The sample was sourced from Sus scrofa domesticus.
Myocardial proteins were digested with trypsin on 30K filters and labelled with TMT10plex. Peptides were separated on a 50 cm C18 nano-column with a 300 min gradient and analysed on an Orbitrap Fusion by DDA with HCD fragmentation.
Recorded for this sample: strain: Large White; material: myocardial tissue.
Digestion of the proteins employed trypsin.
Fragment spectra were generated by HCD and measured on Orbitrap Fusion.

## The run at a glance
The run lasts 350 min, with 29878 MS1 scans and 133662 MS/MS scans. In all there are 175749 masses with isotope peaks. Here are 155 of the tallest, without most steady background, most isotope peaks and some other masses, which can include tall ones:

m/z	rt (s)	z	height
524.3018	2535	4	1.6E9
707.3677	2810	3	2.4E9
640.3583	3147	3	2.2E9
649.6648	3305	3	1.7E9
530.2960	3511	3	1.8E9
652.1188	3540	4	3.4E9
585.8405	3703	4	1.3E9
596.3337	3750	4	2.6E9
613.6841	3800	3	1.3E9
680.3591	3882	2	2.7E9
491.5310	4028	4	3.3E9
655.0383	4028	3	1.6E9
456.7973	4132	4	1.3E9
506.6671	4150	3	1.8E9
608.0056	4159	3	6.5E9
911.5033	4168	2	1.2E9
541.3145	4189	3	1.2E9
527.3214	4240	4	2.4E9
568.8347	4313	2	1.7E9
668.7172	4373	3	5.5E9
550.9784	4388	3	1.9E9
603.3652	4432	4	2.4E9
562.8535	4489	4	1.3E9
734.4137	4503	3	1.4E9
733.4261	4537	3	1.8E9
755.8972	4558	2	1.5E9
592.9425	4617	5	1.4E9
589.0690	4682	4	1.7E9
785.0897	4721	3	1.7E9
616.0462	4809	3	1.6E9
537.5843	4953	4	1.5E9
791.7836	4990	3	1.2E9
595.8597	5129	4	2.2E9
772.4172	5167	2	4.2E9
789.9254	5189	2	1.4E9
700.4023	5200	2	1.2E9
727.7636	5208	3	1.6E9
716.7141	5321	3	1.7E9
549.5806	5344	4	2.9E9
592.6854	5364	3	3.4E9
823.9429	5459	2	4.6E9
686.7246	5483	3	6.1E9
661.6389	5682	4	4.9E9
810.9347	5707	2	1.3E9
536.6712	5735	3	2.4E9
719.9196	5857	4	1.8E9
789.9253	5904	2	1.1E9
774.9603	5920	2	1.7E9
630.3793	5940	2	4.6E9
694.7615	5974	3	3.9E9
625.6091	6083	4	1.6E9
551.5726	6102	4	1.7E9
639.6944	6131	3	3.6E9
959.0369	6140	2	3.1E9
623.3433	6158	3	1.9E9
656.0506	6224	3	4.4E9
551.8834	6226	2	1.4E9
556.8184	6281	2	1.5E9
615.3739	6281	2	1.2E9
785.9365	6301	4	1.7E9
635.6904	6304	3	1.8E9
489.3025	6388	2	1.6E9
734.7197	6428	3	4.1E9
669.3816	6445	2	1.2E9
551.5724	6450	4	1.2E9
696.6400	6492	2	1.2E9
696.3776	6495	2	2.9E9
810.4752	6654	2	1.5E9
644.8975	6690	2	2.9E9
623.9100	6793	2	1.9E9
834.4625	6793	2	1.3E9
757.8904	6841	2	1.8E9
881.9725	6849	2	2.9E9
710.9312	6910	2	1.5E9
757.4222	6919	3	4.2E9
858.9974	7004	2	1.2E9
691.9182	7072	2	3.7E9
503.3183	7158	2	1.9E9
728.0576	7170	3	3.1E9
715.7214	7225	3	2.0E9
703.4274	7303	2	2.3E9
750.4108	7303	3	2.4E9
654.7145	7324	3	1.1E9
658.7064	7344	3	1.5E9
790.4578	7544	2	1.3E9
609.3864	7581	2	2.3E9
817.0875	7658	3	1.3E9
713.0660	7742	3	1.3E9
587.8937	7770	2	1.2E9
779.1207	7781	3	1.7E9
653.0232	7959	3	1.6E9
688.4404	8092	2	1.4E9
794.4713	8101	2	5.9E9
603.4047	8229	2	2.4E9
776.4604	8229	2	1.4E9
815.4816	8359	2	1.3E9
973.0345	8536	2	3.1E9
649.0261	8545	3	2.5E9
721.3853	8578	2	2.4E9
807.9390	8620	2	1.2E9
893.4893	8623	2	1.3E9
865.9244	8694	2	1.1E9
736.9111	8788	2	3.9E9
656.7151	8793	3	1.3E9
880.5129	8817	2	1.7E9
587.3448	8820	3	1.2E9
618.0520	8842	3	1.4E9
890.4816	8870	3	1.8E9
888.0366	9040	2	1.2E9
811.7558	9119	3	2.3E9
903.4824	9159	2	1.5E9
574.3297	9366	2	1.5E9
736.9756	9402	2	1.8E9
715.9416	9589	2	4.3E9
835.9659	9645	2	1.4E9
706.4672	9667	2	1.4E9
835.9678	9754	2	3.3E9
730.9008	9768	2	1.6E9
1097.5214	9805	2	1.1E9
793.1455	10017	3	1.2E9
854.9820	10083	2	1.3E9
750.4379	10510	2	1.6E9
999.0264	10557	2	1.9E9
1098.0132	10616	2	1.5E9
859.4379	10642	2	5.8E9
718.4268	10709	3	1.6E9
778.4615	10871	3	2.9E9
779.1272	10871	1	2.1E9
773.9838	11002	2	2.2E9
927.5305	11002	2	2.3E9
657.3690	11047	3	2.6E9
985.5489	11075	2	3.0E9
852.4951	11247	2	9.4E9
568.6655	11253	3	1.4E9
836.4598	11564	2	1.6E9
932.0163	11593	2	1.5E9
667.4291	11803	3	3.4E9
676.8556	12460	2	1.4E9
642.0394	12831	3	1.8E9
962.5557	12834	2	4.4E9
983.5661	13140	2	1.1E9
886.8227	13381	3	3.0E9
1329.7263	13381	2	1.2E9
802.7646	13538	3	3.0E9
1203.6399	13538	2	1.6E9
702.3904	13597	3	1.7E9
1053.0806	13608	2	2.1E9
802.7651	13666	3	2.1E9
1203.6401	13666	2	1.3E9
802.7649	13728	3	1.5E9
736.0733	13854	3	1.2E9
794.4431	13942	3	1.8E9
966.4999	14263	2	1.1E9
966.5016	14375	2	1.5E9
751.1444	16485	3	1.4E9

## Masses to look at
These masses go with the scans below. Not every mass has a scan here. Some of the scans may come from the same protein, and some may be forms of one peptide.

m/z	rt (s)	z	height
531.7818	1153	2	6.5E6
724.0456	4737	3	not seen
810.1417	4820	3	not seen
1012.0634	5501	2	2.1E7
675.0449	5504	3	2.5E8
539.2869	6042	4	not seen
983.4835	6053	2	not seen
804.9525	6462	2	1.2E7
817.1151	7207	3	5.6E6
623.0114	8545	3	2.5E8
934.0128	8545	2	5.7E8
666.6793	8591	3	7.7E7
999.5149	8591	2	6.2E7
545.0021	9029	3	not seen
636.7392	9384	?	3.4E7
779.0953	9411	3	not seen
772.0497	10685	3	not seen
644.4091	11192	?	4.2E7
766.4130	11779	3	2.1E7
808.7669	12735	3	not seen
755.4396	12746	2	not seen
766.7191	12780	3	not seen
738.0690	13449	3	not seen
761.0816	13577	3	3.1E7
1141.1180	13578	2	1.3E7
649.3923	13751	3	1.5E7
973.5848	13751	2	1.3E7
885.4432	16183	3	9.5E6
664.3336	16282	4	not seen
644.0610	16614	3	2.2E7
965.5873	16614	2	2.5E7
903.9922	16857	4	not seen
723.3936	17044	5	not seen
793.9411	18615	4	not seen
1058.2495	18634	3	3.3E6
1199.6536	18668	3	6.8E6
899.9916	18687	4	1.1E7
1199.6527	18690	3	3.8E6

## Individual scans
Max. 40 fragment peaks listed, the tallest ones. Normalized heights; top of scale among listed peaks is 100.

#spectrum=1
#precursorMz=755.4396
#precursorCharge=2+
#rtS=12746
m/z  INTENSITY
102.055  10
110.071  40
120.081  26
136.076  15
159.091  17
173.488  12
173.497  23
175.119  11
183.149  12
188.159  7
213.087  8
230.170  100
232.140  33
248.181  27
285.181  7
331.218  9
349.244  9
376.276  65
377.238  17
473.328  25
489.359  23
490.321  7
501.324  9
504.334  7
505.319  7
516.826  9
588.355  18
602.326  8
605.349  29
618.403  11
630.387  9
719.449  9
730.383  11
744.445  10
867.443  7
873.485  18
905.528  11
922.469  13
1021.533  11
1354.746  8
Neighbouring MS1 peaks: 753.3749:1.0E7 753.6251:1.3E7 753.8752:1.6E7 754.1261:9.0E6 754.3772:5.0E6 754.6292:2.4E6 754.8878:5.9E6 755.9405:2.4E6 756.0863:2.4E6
Peak labels:
y1: 376.276
y2: 489.359
y3: 618.403
y4: 719.449
y5: 905.528
b1: 377.238
b2: 490.321
b3: 605.349
a1: 349.244
imm(E): 102.055
imm(F): 120.081
imm(W): 159.091
whole tag: 230.170
Best match: [TMT6plex]-FLDWTELK[TMT6plex] (confident, 99%)
Protein: Supervillin (SVIL, A0A8D1RTJ4)

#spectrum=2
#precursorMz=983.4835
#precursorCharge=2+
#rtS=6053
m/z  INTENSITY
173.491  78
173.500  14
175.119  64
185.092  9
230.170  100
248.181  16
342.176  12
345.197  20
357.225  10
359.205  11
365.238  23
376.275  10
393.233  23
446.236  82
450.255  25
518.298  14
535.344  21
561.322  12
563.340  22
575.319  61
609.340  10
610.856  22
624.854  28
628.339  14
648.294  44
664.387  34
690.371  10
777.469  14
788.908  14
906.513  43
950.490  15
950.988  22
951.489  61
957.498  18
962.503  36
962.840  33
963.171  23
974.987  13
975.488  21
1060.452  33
Peak labels:
y1: 175.119
y3: 359.205
y4: 446.236
y6: 648.294
y10: 1060.452
b1: 393.233
b2: 450.255
b3: 563.340
b4: 664.387
b5: 777.469
b6: 906.513
y3-NH3: 342.176
a1: 365.238
a3: 535.344
int(SP): 185.092
whole tag: 230.170
Best match: [TMT6plex]-YGLTLEPEADSDSPSR (confident, 99%)
Protein: Supervillin (SVIL, A0A8D1RTJ4)

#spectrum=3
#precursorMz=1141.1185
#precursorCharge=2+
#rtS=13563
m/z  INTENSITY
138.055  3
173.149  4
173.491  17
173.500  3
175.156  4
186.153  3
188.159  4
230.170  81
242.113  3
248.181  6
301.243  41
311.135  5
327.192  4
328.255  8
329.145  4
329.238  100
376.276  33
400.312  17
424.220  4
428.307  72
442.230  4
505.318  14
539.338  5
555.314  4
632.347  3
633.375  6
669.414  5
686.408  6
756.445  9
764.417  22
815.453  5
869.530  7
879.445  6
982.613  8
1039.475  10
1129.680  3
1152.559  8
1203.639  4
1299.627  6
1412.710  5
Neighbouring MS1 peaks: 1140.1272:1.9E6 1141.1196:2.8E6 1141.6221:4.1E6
Peak labels:
y1: 376.276
y2: 505.318
y3: 633.375
y4: 764.417
y5: 879.445
y6: 1039.475
y7: 1152.559
y8: 1299.627
y9: 1412.710
b1: 329.238
b2: 428.307
b5: 669.414
b6: 756.445
b7: 869.530
b8: 982.613
b9: 1129.680
a1: 301.243
a2: 400.312
int(PGS): 242.113
int(PGSS): 329.145
int(PGSSI): 442.230
int(PGSSIL): 555.314
whole tag: 230.170
Best match: [TMT6plex]-VVPGSSILFLC[Carbamidomethyl]DMQEK[TMT6plex] (confident, 99%)
Protein: Isochorismatase domain containing 2 (ISOC2, A0A5G2QW66)

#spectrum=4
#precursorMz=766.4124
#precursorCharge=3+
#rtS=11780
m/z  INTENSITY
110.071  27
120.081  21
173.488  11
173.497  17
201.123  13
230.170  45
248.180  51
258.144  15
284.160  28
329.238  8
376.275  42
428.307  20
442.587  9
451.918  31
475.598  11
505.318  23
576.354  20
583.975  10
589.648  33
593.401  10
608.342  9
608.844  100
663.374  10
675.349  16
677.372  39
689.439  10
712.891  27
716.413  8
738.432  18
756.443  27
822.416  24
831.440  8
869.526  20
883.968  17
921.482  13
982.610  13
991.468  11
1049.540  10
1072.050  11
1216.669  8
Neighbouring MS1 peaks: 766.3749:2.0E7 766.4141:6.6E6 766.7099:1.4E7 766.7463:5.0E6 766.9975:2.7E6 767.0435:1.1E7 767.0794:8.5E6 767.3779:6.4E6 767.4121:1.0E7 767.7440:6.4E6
Against scan 3, the neutral mass is about 15.99 Da heavier. Shared peaks include scan 3's b1, b2, b6, b7, b8, y1 and y2.
Peak labels:
y1: 376.275
y2: 505.318
b1: 329.238
b2: 428.307
b6: 756.443
b7: 869.526
b8: 982.610
y4-CH4SO: 716.413
y5-CH4SO: 831.440
y6-CH4SO: 991.468
b6-H2O: 738.432
imm(F): 120.081
whole tag: 230.170
Best match: [TMT6plex]-VVPGSSILFLC[Carbamidomethyl]DM[Oxidation]QEK[TMT6plex] (fairly confident, 90%)
Protein: Isochorismatase domain containing 2 (ISOC2, A0A5G2QW66)
Likely interfering peptide: [TMT6plex]-STGEAFVQFASQEIAEK[TMT6plex], charge 3, m/z 767.41; its peaks: y3 576.354, b5 675.349, y4 689.439, b6 822.416, b7 921.482, b8 1049.540

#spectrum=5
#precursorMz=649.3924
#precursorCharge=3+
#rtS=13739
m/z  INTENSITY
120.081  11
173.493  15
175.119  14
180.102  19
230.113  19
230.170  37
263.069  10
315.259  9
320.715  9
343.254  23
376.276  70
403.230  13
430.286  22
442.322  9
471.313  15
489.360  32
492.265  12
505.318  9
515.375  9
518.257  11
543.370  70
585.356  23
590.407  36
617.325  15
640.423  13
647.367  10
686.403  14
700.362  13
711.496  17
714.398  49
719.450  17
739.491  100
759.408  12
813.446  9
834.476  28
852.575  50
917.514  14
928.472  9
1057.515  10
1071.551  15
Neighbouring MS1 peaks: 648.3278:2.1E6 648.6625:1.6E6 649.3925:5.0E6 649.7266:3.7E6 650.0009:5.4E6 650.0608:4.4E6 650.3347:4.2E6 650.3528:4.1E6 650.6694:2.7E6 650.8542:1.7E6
Peak labels:
y1: 376.276
y2: 489.360
y3: 590.407
y4: 719.450
y5: 834.476
b1: 343.254
b2: 430.286
b3: 543.370
b4: 640.423
b5: 739.491
b6: 852.575
y6-CH4SO: 917.514
a1: 315.259
a3: 515.375
a5: 711.496
int(M[Oxidation]D): 263.069
whole tag: 230.170
Best match: [TMT6plex]-ISLPVILM[Oxidation]DETLK[TMT6plex] (confident, 99%)
Protein: Sarcoplasmic/endoplasmic reticulum calcium ATPase 2 (ATP2A2, P11607)
Likely interfering peptide: [TMT6plex]-LQNEIEDLM[Oxidation]VDVER, charge 3, m/z 650.00; its peaks: y1 175.119, y3 403.230, b2 471.313, y4 518.257, b3 585.356, y5 617.325, b4 714.398, b7 1071.551

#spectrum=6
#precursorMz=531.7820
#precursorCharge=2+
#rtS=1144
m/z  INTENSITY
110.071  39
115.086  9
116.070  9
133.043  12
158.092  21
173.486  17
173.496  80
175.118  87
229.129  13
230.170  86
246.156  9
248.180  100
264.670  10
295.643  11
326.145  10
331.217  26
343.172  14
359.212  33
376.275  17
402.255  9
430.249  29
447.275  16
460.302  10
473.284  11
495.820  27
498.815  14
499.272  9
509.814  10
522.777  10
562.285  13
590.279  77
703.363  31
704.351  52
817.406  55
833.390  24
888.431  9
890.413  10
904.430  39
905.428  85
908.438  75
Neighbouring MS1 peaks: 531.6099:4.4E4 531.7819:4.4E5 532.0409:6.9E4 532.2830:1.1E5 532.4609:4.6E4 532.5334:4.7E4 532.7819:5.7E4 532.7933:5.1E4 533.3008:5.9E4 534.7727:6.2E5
Peak labels:
y1: 175.118
y2: 246.156
y4: 473.284
y6: 704.351
b1: 359.212
b2: 430.249
b3: 590.279
b4: 703.363
b5: 817.406
y1-NH3: 158.092
y2-NH3: 229.129
y3-NH3: 343.172
a1: 331.217
a2: 402.255
a3: 562.285
precursor-H2O++: 522.777
imm(C(cam)): 133.043
whole tag: 230.170
Best match: [TMT6plex]-EAC[Carbamidomethyl]LNAR (confident, 99%)
Protein: Sarcoplasmic/endoplasmic reticulum calcium ATPase 2 (ATP2A2, P11607)

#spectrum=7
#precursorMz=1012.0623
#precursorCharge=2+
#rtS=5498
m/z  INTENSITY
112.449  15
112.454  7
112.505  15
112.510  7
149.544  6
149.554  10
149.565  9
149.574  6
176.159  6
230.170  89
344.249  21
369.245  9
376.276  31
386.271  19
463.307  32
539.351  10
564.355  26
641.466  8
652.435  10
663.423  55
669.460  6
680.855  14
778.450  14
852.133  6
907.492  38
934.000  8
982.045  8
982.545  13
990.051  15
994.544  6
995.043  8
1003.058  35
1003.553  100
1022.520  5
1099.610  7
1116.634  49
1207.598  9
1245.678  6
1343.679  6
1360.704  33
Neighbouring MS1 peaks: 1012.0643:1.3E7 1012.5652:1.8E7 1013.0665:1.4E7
Peak labels:
y1: 376.276
y2: 463.307
y3: 564.355
y4: 663.423
y5: 778.450
y6: 907.492
y7: 1022.520
y9: 1207.598
b1: 386.271
b4: 669.460
b8: 1116.634
b9: 1245.678
b10: 1360.704
b10++: 680.855
b3-NH3: 539.351
b4-NH3: 652.435
b8-NH3: 1099.610
b10-NH3: 1343.679
a4: 641.466
precursor-H2O++: 1003.058
precursor-NH3++: 1003.553
whole tag: 230.170
Best match: [TMT6plex]-RIGIFGQDEDVTSK[TMT6plex] (confident, 99%)
Protein: Sarcoplasmic/endoplasmic reticulum calcium ATPase 2 (ATP2A2, P11607)

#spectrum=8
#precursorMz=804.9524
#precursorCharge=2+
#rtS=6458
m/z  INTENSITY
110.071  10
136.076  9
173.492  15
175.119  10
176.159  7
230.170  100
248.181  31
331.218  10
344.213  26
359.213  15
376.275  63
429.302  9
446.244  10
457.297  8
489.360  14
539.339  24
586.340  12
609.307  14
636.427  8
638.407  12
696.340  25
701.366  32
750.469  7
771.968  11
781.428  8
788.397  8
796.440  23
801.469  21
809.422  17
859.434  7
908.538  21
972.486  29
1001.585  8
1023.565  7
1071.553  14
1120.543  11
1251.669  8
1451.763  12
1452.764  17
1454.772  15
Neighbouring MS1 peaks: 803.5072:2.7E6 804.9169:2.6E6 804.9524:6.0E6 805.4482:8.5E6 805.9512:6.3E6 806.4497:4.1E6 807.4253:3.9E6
Peak labels:
y1: 376.275
y2: 489.360
y3: 636.427
y4: 750.469
y6: 908.538
y7: 1023.565
b1: 344.213
b2: 457.297
b3: 586.340
b4: 701.366
b5: 788.397
b6: 859.434
b8: 1120.543
a2: 429.302
precursor-NH3++: 796.440
whole tag: 230.170
Best match: [TMT6plex]-NLEDSANFIK[TMT6plex] (confident, 99%)
Protein: Sarcoplasmic/endoplasmic reticulum calcium ATPase 2 (ATP2A2, P11607)

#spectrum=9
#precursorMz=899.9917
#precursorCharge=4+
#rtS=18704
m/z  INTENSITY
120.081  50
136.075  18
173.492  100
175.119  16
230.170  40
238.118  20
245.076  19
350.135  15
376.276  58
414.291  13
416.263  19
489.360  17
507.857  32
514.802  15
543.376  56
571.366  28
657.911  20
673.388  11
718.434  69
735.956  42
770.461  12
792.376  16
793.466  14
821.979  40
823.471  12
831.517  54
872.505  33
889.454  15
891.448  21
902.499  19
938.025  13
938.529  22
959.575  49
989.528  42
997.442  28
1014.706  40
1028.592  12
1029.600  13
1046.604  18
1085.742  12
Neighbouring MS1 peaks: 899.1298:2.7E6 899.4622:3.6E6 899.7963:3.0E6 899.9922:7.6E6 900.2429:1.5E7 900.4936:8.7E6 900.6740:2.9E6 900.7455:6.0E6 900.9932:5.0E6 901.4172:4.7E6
Peak labels:
y1: 376.276
y5: 1014.706
y5++: 507.857
y6: 1085.742
y6++: 543.376
y8++: 657.911
y10++: 735.956
y11++: 793.466
y12++: 821.979
y13++: 872.505
y14++: 938.025
b3: 571.366
b4: 718.434
b5: 831.517
b6: 959.575
b7: 1046.604
b7-H2O: 1028.592
int(DE): 245.076
int(SFD): 350.135
imm(F): 120.081
whole tag: 230.170
y14++ isotope: 938.529
b7-H2O isotope: 1029.600
Best match: [TMT6plex]-IVEFLQSFDEITAMTGDGVNDAPALK[TMT6plex]K[TMT6plex] (confident, 98%)
Protein: Sarcoplasmic/endoplasmic reticulum calcium ATPase 2 (ATP2A2, P11607)

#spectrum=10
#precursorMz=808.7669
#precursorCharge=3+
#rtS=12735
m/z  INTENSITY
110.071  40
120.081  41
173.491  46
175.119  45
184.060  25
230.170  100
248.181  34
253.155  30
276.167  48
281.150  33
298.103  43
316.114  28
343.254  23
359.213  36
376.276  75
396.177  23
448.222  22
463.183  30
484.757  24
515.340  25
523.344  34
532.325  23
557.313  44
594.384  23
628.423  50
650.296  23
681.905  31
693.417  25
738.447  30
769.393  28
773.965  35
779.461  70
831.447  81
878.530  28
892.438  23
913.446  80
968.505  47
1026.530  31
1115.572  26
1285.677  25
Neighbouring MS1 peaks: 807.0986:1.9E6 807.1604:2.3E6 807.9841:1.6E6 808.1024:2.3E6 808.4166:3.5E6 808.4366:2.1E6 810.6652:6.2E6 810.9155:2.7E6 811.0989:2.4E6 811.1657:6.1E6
Peak labels:
y1: 175.119
y4: 532.325
y7: 831.447
y8: 968.505
y8++: 484.757
y9: 1115.572
y11: 1285.677
b1: 359.213
b3: 557.313
b5: 769.393
b7: 913.446
b8: 1026.530
imm(H): 110.071
imm(F): 120.081
whole tag: 230.170
Best match: [TMT6plex]-EPTPDSGLLGLFHGQNPLFR (confident, 99%)
Protein: Isochorismatase domain containing 2 (ISOC2, A0A5G2QW66)

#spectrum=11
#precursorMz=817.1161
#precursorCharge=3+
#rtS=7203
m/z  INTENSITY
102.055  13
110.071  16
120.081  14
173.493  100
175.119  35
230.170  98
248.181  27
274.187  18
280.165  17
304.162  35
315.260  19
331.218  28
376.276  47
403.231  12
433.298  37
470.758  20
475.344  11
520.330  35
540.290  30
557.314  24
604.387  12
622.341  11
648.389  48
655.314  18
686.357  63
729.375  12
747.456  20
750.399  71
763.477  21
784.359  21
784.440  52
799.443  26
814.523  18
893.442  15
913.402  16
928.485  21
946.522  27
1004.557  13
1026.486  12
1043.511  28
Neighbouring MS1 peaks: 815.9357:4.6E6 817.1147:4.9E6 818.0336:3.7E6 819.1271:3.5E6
Peak labels:
y1: 376.276
y2: 433.298
y3: 520.330
y4: 648.389
y5: 747.456
y7: 1004.557
b3: 622.341
b4: 750.399
b6: 946.522
imm(E): 102.055
whole tag: 230.170
Best match: [TMT6plex]-YQTQPVTLGEVEQVQSGK[TMT6plex] (confident, 99%)
Protein: Supervillin (SVIL, A0A8D1RTJ4)

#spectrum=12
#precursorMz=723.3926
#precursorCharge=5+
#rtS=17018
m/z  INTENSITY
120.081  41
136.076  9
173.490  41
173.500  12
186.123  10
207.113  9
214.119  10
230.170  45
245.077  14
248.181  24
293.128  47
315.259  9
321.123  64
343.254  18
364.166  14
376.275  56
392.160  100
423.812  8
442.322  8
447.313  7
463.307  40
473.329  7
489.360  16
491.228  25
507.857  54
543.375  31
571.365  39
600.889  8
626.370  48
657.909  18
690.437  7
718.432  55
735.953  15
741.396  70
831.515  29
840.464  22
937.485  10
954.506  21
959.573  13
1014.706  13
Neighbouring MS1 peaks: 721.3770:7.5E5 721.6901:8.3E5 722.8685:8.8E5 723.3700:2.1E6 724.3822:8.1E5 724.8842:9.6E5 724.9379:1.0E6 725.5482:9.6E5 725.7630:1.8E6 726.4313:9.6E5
Against scan 9, the neutral mass is about 15.99 Da heavier. Recurring here: scan 9's b5, b6, y1, y5, y5++, y6++, y8++ and y10++.
Peak labels:
y1: 376.275
y3++: 423.812
y5: 1014.706
y5++: 507.857
y6++: 543.375
y7++: 600.889
y8++: 657.909
y10++: 735.953
b1: 343.254
b2: 442.322
b3: 571.365
b4: 718.432
b5: 831.515
b6: 959.573
a1: 315.259
a4: 690.437
imm(F): 120.081
whole tag: 230.170
Best match: [TMT6plex]-IVEFLQSFDEITAM[Oxidation]TGDGVNDAPALK[TMT6plex]K[TMT6plex] (confident, 98%)
Protein: Sarcoplasmic/endoplasmic reticulum calcium ATPase 2 (ATP2A2, P11607)

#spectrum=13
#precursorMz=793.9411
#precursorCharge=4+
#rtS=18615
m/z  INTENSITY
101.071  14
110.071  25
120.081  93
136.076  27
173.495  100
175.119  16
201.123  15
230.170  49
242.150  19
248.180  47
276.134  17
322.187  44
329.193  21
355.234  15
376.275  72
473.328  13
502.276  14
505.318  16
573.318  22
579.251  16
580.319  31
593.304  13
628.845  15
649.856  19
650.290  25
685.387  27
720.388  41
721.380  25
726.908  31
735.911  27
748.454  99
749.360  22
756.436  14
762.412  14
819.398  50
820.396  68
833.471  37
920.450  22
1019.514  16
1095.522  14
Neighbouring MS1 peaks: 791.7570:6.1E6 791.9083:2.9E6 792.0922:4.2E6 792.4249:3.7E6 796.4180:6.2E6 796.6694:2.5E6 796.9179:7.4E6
Peak labels:
y1: 376.275
y4: 748.454
y10++: 649.856
b4: 573.318
b5: 720.388
b6: 833.471
int(GAF): 276.134
int(ILQ): 355.234
imm(Q): 101.071
imm(H): 110.071
imm(F): 120.081
whole tag: 230.170
Best match: [TMT6plex]-QSGAFLSTSEGLILQLVGDAAHPQFK[TMT6plex] (fairly confident, 90%)
Protein: Isochorismatase domain containing 2 (ISOC2, A0A5G2QW66)

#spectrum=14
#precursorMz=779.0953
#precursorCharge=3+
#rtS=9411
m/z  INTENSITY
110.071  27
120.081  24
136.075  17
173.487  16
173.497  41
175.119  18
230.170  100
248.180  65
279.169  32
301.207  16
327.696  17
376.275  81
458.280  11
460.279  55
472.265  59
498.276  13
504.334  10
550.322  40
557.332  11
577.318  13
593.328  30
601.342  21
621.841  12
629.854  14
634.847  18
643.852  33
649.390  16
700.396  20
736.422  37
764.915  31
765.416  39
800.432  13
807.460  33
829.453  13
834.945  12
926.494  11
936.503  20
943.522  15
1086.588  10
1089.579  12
Peak labels:
y1: 175.119
y6: 601.342
y8: 829.453
y11: 1086.588
b2: 460.279
b3: 557.332
whole tag: 230.170
Best match: [TMT6plex]-MVPPPPQTTAGTVLDGVNVGR (fairly confident, 90%)
Protein: Supervillin (SVIL, A0A8D1RTJ4)

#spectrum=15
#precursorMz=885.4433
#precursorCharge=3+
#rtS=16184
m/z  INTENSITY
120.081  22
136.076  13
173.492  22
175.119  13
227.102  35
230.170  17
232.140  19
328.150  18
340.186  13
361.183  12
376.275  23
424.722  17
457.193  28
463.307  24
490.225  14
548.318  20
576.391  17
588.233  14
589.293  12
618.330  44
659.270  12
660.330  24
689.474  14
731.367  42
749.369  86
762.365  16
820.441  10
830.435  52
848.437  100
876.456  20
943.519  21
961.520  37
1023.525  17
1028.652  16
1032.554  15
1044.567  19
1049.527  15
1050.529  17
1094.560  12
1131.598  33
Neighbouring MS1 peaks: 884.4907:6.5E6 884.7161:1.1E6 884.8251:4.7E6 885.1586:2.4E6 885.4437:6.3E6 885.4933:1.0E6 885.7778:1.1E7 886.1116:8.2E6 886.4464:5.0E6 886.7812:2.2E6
Peak labels:
y1: 175.119
y2: 232.140
y3: 361.183
y4: 490.225
y5: 589.293
y6: 660.330
y7: 731.367
y8: 830.435
y9: 943.519
y10: 1044.567
y11: 1131.598
b4: 618.330
b5: 749.369
b6: 848.437
b7: 961.520
b8: 1032.554
a6: 820.441
imm(F): 120.081
whole tag: 230.170
Best match: [TMT6plex]-TASEMVLADDNFSTIVAAVEEGR (confident, 99%)
Protein: Sarcoplasmic/endoplasmic reticulum calcium ATPase 2 (ATP2A2, P11607)
Likely interfering peptide: [TMT6plex]-TWTLC[Carbamidomethyl]GTPEYLAPEIILSK[TMT6plex], charge 3, m/z 884.16; its peaks: y1 376.275, y2 463.307, y3 576.391, y4 689.474, y7 1028.652, b7 1049.527

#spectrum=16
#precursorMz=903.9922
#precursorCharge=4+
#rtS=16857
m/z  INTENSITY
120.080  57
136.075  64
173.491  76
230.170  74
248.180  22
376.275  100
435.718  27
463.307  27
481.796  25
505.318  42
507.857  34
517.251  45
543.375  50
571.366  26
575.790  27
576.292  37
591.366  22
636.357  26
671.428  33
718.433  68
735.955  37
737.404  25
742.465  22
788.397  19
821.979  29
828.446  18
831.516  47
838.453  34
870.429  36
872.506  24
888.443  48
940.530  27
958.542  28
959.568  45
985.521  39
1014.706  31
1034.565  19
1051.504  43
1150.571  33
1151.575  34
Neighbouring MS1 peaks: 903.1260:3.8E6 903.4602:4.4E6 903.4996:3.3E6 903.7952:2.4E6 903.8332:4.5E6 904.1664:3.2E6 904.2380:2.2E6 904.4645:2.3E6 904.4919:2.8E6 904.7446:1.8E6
The same neutral mass as scan 12, at another charge, but 3 min earlier. Shared peaks include that scan's b4, b5, b6, y1, y5, y5++, y6++ and y10++.
Peak labels:
y1: 376.275
y5: 1014.706
y5++: 507.857
y6++: 543.375
y10++: 735.955
y12++: 821.979
y13++: 872.506
b3: 571.366
b4: 718.433
b5: 831.516
b6: 959.568
imm(F): 120.080
whole tag: 230.170
Best match: [TMT6plex]-IVEFLQSFDEITAM[Oxidation]TGDGVNDAPALK[TMT6plex]K[TMT6plex] (fairly confident, 90%)
Protein: Sarcoplasmic/endoplasmic reticulum calcium ATPase 2 (ATP2A2, P11607)
Likely interfering peptide: [TMT6plex]-WGDAGATYVVESTGVFTTMEK[TMT6plex], charge 3, m/z 903.13; its peaks: y2 505.318, y3 636.357, y4 737.404, y5 838.453, b7 888.443, y6 985.521, b8 1051.504, b9 1150.571

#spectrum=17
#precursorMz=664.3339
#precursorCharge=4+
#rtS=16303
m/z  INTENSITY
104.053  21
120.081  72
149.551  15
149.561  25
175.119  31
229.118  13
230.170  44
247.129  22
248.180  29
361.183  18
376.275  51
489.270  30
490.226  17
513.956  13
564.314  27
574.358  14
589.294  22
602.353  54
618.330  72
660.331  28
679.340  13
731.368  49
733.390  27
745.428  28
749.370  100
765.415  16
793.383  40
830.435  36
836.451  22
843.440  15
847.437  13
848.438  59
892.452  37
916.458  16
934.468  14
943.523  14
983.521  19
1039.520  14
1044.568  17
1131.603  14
Same neutral mass as scan 15, at another charge, but 2 min later. Shared peaks include that scan's y4, y5, y6, y7, y8, y9, y10 and y11.
Peak labels:
y1: 175.119
y3: 361.183
y4: 490.226
y5: 589.294
y6: 660.331
y7: 731.368
y8: 830.435
y9: 943.523
y10: 1044.568
y11: 1131.603
b4: 618.330
b5: 749.370
b6: 848.438
int(VE): 229.118
imm(M): 104.053
imm(F): 120.081
whole tag: 230.170
Best match: [TMT6plex]-TASEMVLADDNFSTIVAAVEEGR (confident, 99%)
Protein: Sarcoplasmic/endoplasmic reticulum calcium ATPase 2 (ATP2A2, P11607)

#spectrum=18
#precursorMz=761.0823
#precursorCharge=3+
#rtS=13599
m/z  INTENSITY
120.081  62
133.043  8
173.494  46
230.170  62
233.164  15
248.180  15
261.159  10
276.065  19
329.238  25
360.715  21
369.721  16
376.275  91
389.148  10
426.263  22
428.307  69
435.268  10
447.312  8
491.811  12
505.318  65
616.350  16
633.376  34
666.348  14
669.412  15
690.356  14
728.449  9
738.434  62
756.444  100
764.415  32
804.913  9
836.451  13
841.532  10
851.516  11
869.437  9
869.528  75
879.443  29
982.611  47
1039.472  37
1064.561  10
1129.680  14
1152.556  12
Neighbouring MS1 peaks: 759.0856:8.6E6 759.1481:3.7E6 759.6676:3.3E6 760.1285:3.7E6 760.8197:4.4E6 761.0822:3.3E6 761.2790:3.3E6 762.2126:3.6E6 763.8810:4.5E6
Same neutral mass as scan 3, at another charge. The peaks in common include that scan's b9, y1, y2, y3, y4, y5, y6 and y7.
Peak labels:
y1: 376.275
y2: 505.318
y3: 633.376
y4: 764.415
y5: 879.443
y6: 1039.472
y7: 1152.556
b1: 329.238
b2: 428.307
b5: 669.412
b6: 756.444
b7: 869.528
b8: 982.611
b9: 1129.680
y3-NH3: 616.350
b6-H2O: 738.434
b7-H2O: 851.516
a6: 728.449
a7: 841.532
int(LF-CO): 233.164
int(LF): 261.159
int(C[Carbamidomethyl]D): 276.065
int(LC[Carbamidomethyl]D): 389.148
imm(F): 120.081
imm(C(cam)): 133.043
whole tag: 230.170
Best match: [TMT6plex]-VVPGSSILFLC[Carbamidomethyl]DMQEK[TMT6plex] (confident, 99%)
Protein: Isochorismatase domain containing 2 (ISOC2, A0A5G2QW66)

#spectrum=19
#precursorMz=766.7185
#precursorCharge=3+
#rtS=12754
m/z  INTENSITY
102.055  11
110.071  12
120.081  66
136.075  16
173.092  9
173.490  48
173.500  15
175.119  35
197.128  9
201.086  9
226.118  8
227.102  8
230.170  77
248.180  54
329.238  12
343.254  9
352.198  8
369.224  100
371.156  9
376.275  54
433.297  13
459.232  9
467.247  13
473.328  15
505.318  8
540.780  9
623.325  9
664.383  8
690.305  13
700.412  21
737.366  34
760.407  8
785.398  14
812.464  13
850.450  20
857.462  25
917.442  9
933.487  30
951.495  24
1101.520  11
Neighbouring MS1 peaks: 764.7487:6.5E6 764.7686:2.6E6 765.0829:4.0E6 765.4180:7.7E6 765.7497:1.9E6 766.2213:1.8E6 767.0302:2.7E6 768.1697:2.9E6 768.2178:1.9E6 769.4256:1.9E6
Peak labels:
y1: 175.119
y3: 369.224
y7: 785.398
y10: 1101.520
b3: 623.325
b4: 737.366
b5: 850.450
b6: 951.495
y3-NH3: 352.198
b6-H2O: 933.487
imm(E): 102.055
imm(F): 120.081
imm(Y): 136.075
whole tag: 230.170
Best match: [TMT6plex]-YETNLTFVGC[Carbamidomethyl]VGMLDPPR (fairly confident, 90%)
Protein: Sarcoplasmic/endoplasmic reticulum calcium ATPase 2 (ATP2A2, P11607)

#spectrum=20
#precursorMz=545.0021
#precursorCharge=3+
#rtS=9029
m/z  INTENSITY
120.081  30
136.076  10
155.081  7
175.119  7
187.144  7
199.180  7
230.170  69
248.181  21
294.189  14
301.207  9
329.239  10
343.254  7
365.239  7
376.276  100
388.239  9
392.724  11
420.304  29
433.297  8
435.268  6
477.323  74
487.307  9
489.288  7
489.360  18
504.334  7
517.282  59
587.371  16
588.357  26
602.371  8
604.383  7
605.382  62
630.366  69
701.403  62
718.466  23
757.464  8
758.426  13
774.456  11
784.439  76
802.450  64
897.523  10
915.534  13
Peak labels:
y1: 376.276
y2: 477.323
y3: 605.382
y4: 718.466
b1: 301.207
b2: 388.239
b3: 517.282
b4: 630.366
b5: 701.403
b6: 802.450
b7: 915.534
y3-H2O: 587.371
y3-NH3: 588.357
y3-H2O++: 294.189
b6-H2O: 784.439
b7-H2O: 897.523
a3: 489.288
a4: 602.371
a6: 774.456
whole tag: 230.170
Best match: [TMT6plex]-ASELATLIQTK[TMT6plex] (confident, 99%)
Protein: Supervillin (SVIL, A0A8D1RTJ4)

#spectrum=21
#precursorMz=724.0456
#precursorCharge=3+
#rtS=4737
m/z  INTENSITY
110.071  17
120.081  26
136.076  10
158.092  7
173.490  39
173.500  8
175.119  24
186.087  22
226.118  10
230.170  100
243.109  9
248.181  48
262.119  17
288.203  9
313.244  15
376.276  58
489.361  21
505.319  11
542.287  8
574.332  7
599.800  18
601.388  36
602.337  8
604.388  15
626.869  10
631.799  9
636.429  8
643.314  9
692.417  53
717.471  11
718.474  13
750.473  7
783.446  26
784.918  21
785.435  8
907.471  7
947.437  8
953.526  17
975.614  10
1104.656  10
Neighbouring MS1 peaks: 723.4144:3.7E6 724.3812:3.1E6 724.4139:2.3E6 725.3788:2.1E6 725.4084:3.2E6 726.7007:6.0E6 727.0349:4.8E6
Against scan 8, this peptide measures about 561.22 Da heavier. Shared peaks include that scan's y1, y2, y3 and y4.
Peak labels:
y1: 376.276
y2: 489.361
y3: 636.429
y4: 750.473
b8++: 631.799
imm(F): 120.081
whole tag: 230.170
Best match: [TMT6plex]-REEM[Oxidation]NLEDSANFIK[TMT6plex] (fairly confident, 90%)
Protein: Sarcoplasmic/endoplasmic reticulum calcium ATPase 2 (ATP2A2, P11607)

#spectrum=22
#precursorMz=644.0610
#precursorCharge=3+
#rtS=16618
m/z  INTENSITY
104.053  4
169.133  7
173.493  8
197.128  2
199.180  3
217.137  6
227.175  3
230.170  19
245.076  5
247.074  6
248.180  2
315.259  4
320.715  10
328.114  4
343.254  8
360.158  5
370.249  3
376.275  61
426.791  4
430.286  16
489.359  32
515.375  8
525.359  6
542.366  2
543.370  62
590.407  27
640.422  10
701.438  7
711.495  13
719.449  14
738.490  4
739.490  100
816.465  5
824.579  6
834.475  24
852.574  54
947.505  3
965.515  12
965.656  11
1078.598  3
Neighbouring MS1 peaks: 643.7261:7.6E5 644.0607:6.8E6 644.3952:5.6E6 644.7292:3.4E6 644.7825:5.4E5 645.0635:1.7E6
Compared with scan 5, the neutral mass is about 15.99 Da lighter. The peaks in common include that scan's b4, b5, b6, y1, y2, y3, y4 and y5.
Peak labels:
y1: 376.275
y2: 489.359
y3: 590.407
y4: 719.449
y5: 834.475
y6: 965.515
y7: 1078.598
b1: 343.254
b2: 430.286
b3: 543.370
b4: 640.422
b5: 739.490
b6: 852.574
b7: 965.656
y4-H2O: 701.438
y5-H2O: 816.465
y6-H2O: 947.505
b3-H2O: 525.359
a1: 315.259
a3: 515.375
a5: 711.495
a6: 824.579
int(PV-CO): 169.133
int(PV): 197.128
int(IL-CO): 199.180
int(IL): 227.175
int(DE): 245.076
int(MD): 247.074
int(LMD): 360.158
imm(M): 104.053
whole tag: 230.170
Best match: [TMT6plex]-ISLPVILMDETLK[TMT6plex] (confident, 99%)
Protein: Sarcoplasmic/endoplasmic reticulum calcium ATPase 2 (ATP2A2, P11607)

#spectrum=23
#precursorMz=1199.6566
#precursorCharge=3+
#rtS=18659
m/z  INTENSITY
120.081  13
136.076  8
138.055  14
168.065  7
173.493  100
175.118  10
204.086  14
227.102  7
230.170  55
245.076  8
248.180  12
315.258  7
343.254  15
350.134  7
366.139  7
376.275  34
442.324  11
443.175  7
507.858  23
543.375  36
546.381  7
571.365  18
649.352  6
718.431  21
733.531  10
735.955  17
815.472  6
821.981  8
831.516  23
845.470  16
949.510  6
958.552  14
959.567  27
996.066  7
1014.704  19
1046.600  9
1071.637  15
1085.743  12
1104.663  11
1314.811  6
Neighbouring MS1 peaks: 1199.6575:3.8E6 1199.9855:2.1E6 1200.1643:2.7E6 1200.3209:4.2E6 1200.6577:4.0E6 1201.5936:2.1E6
Same neutral mass as scan 9, at another charge. Shared peaks include scan 9's b7, y1, y5, y5++, y6, y6++, y10++ and y12++.
Peak labels:
y1: 376.275
y2: 733.531
y5: 1014.704
y5++: 507.858
y6: 1085.743
y6++: 543.375
y8: 1314.811
y10++: 735.955
y12++: 821.981
b1: 343.254
b2: 442.324
b3: 571.365
b4: 718.431
b5: 831.516
b6: 959.567
b7: 1046.600
a1: 315.258
int(DE): 245.076
int(SFD): 350.134
imm(F): 120.081
whole tag: 230.170
Best match: [TMT6plex]-IVEFLQSFDEITAMTGDGVNDAPALK[TMT6plex]K[TMT6plex] (confident, 99%)
Protein: Sarcoplasmic/endoplasmic reticulum calcium ATPase 2 (ATP2A2, P11607)

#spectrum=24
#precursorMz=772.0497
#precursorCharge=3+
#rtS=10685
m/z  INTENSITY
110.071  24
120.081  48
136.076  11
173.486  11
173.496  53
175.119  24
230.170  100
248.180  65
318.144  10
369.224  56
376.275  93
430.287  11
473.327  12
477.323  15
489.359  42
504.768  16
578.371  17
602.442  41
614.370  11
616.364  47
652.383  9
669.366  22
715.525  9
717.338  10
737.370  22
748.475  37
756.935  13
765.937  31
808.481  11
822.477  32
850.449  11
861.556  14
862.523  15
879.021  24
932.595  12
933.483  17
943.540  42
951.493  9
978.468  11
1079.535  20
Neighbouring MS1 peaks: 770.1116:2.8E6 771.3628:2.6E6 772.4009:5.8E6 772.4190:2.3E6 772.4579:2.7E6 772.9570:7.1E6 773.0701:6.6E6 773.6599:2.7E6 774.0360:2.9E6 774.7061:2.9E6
Against scan 19, this peptide measures about 15.99 Da heavier. Shared peaks include scan 19's b4, b5, b6, y1 and y3.
Peak labels:
y1: 175.119
y3: 369.224
b4: 737.370
b5: 850.449
b6: 951.493
b6-H2O: 933.483
imm(F): 120.081
imm(Y): 136.076
whole tag: 230.170
Best match: [TMT6plex]-YETNLTFVGC[Carbamidomethyl]VGM[Oxidation]LDPPR (fairly confident, 90%)
Protein: Sarcoplasmic/endoplasmic reticulum calcium ATPase 2 (ATP2A2, P11607)

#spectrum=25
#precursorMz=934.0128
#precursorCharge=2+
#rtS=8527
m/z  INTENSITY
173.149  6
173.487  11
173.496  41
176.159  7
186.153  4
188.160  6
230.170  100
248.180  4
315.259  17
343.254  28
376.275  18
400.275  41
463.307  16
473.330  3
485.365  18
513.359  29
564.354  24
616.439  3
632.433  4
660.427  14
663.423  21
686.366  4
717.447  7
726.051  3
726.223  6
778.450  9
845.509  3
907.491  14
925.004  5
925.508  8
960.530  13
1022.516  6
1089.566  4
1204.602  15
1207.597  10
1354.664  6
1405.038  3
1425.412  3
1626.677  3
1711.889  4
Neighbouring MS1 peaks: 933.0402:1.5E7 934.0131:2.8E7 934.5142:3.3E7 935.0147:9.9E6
Compared with scan 7, the neutral mass is about 156.10 Da lighter. The peaks in common include scan 7's y1, y2, y3, y4, y5, y6, y7 and y9. Moved by the same mass: that scan's b4 to 513.359 (b3 here), b8 to 960.530 (b7 here), b10 to 1204.602 (b9 here).
Peak labels:
y1: 376.275
y2: 463.307
y3: 564.354
y4: 663.423
y5: 778.450
y6: 907.491
y7: 1022.516
y9: 1207.597
y10: 1354.664
b1: 343.254
b2: 400.275
b3: 513.359
b4: 660.427
b5: 717.447
b6: 845.509
b7: 960.530
b9: 1204.602
a1: 315.259
a3: 485.365
a4: 632.433
precursor-H2O++: 925.004
precursor-NH3++: 925.508
whole tag: 230.170
Best match: [TMT6plex]-IGIFGQDEDVTSK[TMT6plex] (confident, 99%)
Protein: Sarcoplasmic/endoplasmic reticulum calcium ATPase 2 (ATP2A2, P11607)

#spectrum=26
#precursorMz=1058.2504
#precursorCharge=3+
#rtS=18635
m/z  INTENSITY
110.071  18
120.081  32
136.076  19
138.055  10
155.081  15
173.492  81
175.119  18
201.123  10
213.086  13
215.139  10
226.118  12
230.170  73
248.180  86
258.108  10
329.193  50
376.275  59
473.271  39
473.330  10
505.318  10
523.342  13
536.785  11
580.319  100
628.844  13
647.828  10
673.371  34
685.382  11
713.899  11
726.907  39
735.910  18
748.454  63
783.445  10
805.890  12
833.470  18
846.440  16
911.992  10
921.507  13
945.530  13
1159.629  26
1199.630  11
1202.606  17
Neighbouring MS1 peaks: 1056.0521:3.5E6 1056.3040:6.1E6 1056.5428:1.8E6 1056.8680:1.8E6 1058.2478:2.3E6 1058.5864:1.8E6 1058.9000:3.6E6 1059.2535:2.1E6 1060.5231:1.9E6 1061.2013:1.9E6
Same neutral mass as scan 13, in a different charge state and at about the same time. The peaks in common include that scan's b6, y1 and y4.
Peak labels:
y1: 376.275
y2: 523.342
y4: 748.454
y9: 1199.630
b6: 833.470
int(DAA): 258.108
imm(H): 110.071
imm(F): 120.081
whole tag: 230.170
Best match: [TMT6plex]-QSGAFLSTSEGLILQLVGDAAHPQFK[TMT6plex] (tentative, 60%)
Protein: Isochorismatase domain containing 2 (ISOC2, A0A5G2QW66), if the peptide is right

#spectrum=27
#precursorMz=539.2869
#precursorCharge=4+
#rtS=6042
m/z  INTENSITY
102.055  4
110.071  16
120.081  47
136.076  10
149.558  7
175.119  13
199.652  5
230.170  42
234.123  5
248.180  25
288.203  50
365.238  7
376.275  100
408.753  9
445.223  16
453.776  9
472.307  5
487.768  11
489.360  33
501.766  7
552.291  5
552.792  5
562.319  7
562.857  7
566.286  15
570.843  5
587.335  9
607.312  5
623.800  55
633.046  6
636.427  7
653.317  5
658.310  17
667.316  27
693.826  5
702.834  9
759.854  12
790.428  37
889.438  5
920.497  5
Against scan 21, the neutral mass is about 16.00 Da lighter. Shared peaks include scan 21's y1, y2 and y3. Moved by the same mass, divided by the ion's charge: scan 21's b8++ to 623.800.
Peak labels:
y1: 376.275
y2: 489.360
y3: 636.427
b5: 889.438
b5++: 445.223
b6++: 501.766
b7++: 566.286
b8++: 623.800
b9++: 667.316
b10++: 702.834
b11++: 759.854
b9-H2O++: 658.310
b10-H2O++: 693.826
imm(E): 102.055
imm(F): 120.081
whole tag: 230.170
Best match: [TMT6plex]-REEMNLEDSANFIK[TMT6plex] (confident, 99%)
Protein: Sarcoplasmic/endoplasmic reticulum calcium ATPase 2 (ATP2A2, P11607)

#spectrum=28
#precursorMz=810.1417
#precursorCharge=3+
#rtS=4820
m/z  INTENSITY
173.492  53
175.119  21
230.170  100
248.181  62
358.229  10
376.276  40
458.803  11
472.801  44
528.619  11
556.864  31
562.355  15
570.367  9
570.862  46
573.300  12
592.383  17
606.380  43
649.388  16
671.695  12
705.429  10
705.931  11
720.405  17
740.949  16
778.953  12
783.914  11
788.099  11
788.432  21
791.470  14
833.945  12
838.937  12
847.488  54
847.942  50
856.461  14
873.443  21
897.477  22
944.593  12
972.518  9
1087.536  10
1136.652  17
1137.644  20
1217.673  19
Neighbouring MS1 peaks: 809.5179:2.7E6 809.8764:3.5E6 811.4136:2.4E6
Peak labels:
y1: 376.276
y2: 562.355
y3: 649.388
y5: 847.488
y9: 1217.673
b2: 358.229
b6: 944.593
b6++: 472.801
b8++: 570.862
b9++: 606.380
b11++: 705.429
b12++: 740.949
b13++: 791.470
whole tag: 230.170
b11++ isotope: 705.931
Best match: [TMT6plex]-GAATGK[TMT6plex]PVAPTATPTSWK[TMT6plex] (confident, 99%)
Protein: Supervillin (SVIL, A0A8D1RTJ4)

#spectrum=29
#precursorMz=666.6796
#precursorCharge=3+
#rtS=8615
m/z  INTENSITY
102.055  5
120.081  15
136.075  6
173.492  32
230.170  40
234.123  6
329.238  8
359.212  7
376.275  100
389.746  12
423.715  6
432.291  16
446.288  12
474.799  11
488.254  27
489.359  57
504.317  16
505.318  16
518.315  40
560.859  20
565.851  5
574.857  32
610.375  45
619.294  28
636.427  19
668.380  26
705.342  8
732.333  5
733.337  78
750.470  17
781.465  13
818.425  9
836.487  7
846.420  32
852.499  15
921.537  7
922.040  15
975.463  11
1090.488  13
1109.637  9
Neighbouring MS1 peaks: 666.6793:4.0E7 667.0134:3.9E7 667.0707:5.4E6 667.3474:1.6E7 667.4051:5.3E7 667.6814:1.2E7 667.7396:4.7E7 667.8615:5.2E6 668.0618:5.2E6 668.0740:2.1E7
Relative to scan 27, the neutral mass is about 156.10 Da lighter. The peaks in common include scan 27's y1, y2 and y3. Shifted by that mass: that scan's b5 to 733.337 (b4 here).
Peak labels:
y1: 376.275
y2: 489.359
y3: 636.427
y4: 750.470
b1: 359.212
b2: 488.254
b3: 619.294
b4: 733.337
b5: 846.420
b6: 975.463
b7: 1090.488
a4: 705.342
a5: 818.425
imm(E): 102.055
imm(F): 120.081
whole tag: 230.170
Best match: [TMT6plex]-EEMNLEDSANFIK[TMT6plex] (confident, 99%)
Protein: Sarcoplasmic/endoplasmic reticulum calcium ATPase 2 (ATP2A2, P11607)

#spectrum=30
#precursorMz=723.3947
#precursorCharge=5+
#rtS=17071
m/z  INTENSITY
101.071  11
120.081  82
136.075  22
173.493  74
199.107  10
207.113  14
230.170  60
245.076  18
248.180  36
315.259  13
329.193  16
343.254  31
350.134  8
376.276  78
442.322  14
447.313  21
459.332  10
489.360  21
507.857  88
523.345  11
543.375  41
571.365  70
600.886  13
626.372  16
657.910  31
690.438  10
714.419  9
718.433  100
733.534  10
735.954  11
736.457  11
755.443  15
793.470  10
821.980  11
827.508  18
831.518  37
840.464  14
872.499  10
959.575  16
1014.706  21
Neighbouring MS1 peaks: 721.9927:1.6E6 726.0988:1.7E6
The same neutral mass as scan 16, in a different charge state, but 4 min later. Shared peaks include scan 16's b6, y1, y5, y5++, y6++, y10++, y12++ and y13++.
Peak labels:
y1: 376.276
y2: 733.534
y4++: 459.332
y5: 1014.706
y5++: 507.857
y6++: 543.375
y7++: 600.886
y8++: 657.910
y10++: 735.954
y11++: 793.470
y12++: 821.980
y13++: 872.499
b1: 343.254
b2: 442.322
b3: 571.365
b4: 718.433
b5: 831.518
b6: 959.575
a1: 315.259
a4: 690.438
int(DE): 245.076
int(SFD): 350.134
imm(Q): 101.071
imm(F): 120.081
whole tag: 230.170
y10++ isotope: 736.457
Best match: [TMT6plex]-IVEFLQSFDEITAM[Oxidation]TGDGVNDAPALK[TMT6plex]K[TMT6plex] (confident, 99%)
Protein: Sarcoplasmic/endoplasmic reticulum calcium ATPase 2 (ATP2A2, P11607)

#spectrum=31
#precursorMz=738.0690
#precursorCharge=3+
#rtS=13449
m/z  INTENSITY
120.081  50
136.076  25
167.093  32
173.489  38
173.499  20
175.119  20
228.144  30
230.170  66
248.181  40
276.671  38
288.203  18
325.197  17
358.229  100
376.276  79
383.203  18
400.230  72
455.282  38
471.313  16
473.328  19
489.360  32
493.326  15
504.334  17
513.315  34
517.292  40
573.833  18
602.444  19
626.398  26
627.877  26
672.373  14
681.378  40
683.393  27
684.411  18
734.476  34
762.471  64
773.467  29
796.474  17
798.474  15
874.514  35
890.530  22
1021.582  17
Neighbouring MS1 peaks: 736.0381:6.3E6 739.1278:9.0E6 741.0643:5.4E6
Peak labels:
y1: 376.276
y4: 762.471
y6: 890.530
y10++: 683.393
b2: 358.229
imm(F): 120.081
whole tag: 230.170
Best match: [TMT6plex]-GAANDSTQFTVAGRMVK[TMT6plex] isolated at M+1 (tentative, 50%)
Protein: Supervillin (SVIL, A0A8D1RTJ4), if the peptide is right

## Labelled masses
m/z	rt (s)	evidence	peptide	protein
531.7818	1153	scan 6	[TMT6plex]-EAC[Carbamidomethyl]LNAR	ATP2A2
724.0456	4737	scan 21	[TMT6plex]-REEM[Oxidation]NLEDSANFIK[TMT6plex]	ATP2A2
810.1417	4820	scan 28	[TMT6plex]-GAATGK[TMT6plex]PVAPTATPTSWK[TMT6plex]	SVIL
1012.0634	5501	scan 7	[TMT6plex]-RIGIFGQDEDVTSK[TMT6plex]	ATP2A2
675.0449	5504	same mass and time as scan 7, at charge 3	[TMT6plex]-RIGIFGQDEDVTSK[TMT6plex]	ATP2A2
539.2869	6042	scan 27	[TMT6plex]-REEMNLEDSANFIK[TMT6plex]	ATP2A2
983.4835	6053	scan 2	[TMT6plex]-YGLTLEPEADSDSPSR	SVIL
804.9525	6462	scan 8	[TMT6plex]-NLEDSANFIK[TMT6plex]	ATP2A2
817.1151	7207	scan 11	[TMT6plex]-YQTQPVTLGEVEQVQSGK[TMT6plex]	SVIL
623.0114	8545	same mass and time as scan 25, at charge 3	[TMT6plex]-IGIFGQDEDVTSK[TMT6plex]	ATP2A2
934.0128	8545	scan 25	[TMT6plex]-IGIFGQDEDVTSK[TMT6plex]	ATP2A2
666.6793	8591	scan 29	[TMT6plex]-EEMNLEDSANFIK[TMT6plex]	ATP2A2
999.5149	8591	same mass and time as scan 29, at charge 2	[TMT6plex]-EEMNLEDSANFIK[TMT6plex]	ATP2A2
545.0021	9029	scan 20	[TMT6plex]-ASELATLIQTK[TMT6plex]	SVIL
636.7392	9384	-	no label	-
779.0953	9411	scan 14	[TMT6plex]-MVPPPPQTTAGTVLDGVNVGR	SVIL
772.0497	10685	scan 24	[TMT6plex]-YETNLTFVGC[Carbamidomethyl]VGM[Oxidation]LDPPR	ATP2A2
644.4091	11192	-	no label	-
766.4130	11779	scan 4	[TMT6plex]-VVPGSSILFLC[Carbamidomethyl]DM[Oxidation]QEK[TMT6plex]	ISOC2
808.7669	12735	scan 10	[TMT6plex]-EPTPDSGLLGLFHGQNPLFR	ISOC2
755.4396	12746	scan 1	[TMT6plex]-FLDWTELK[TMT6plex]	SVIL
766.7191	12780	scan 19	[TMT6plex]-YETNLTFVGC[Carbamidomethyl]VGMLDPPR	ATP2A2
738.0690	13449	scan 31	[TMT6plex]-GAANDSTQFTVAGRMVK[TMT6plex] isolated at M+1 (only a guess)	SVIL, if the peptide is right
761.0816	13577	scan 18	[TMT6plex]-VVPGSSILFLC[Carbamidomethyl]DMQEK[TMT6plex]	ISOC2
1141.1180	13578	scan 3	[TMT6plex]-VVPGSSILFLC[Carbamidomethyl]DMQEK[TMT6plex]	ISOC2
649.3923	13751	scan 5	[TMT6plex]-ISLPVILM[Oxidation]DETLK[TMT6plex]	ATP2A2
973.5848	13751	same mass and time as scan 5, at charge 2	[TMT6plex]-ISLPVILM[Oxidation]DETLK[TMT6plex]	ATP2A2
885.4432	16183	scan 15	[TMT6plex]-TASEMVLADDNFSTIVAAVEEGR	ATP2A2
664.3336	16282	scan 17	[TMT6plex]-TASEMVLADDNFSTIVAAVEEGR	ATP2A2
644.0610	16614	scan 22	[TMT6plex]-ISLPVILMDETLK[TMT6plex]	ATP2A2
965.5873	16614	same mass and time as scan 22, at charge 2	[TMT6plex]-ISLPVILMDETLK[TMT6plex]	ATP2A2
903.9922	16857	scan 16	[TMT6plex]-IVEFLQSFDEITAM[Oxidation]TGDGVNDAPALK[TMT6plex]K[TMT6plex]	ATP2A2
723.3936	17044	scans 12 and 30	[TMT6plex]-IVEFLQSFDEITAM[Oxidation]TGDGVNDAPALK[TMT6plex]K[TMT6plex]	ATP2A2
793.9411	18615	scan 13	[TMT6plex]-QSGAFLSTSEGLILQLVGDAAHPQFK[TMT6plex]	ISOC2
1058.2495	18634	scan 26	[TMT6plex]-QSGAFLSTSEGLILQLVGDAAHPQFK[TMT6plex] (uncertain)	ISOC2, if the peptide is right
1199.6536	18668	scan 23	[TMT6plex]-IVEFLQSFDEITAMTGDGVNDAPALK[TMT6plex]K[TMT6plex]	ATP2A2
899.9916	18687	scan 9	[TMT6plex]-IVEFLQSFDEITAMTGDGVNDAPALK[TMT6plex]K[TMT6plex]	ATP2A2
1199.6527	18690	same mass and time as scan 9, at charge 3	[TMT6plex]-IVEFLQSFDEITAMTGDGVNDAPALK[TMT6plex]K[TMT6plex]	ATP2A2

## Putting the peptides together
- Scans 1, 2, 11, 14, 20 and 28: 6 peptides of Supervillin (SVIL, A0A8D1RTJ4). These scans cover residues 191-206, 859-876, 1077-1094, 1523-1533, 1706-1713 and 1742-1762 of its 2242 residues. Scan 31 may belong here too.
- Scans 3, 4, 10, 13 and 18: 3 peptides of Isochorismatase domain containing 2 (ISOC2, A0A5G2QW66). These scans cover residues 11-26, 169-194 and 202-221 of its 221 residues. Scan 26 may belong here too.
- Scans 5, 6, 7, 8, 9, 12, 15, 16, 17, 19, 21, 22, 23, 24, 25, 27, 29 and 30: 10 peptides of Sarcoplasmic/endoplasmic reticulum calcium ATPase 2 (ATP2A2, P11607). These scans cover residues 572-603, 637-650, 667-673, 686-712, 728-750 and 972-984 of its 1042 residues.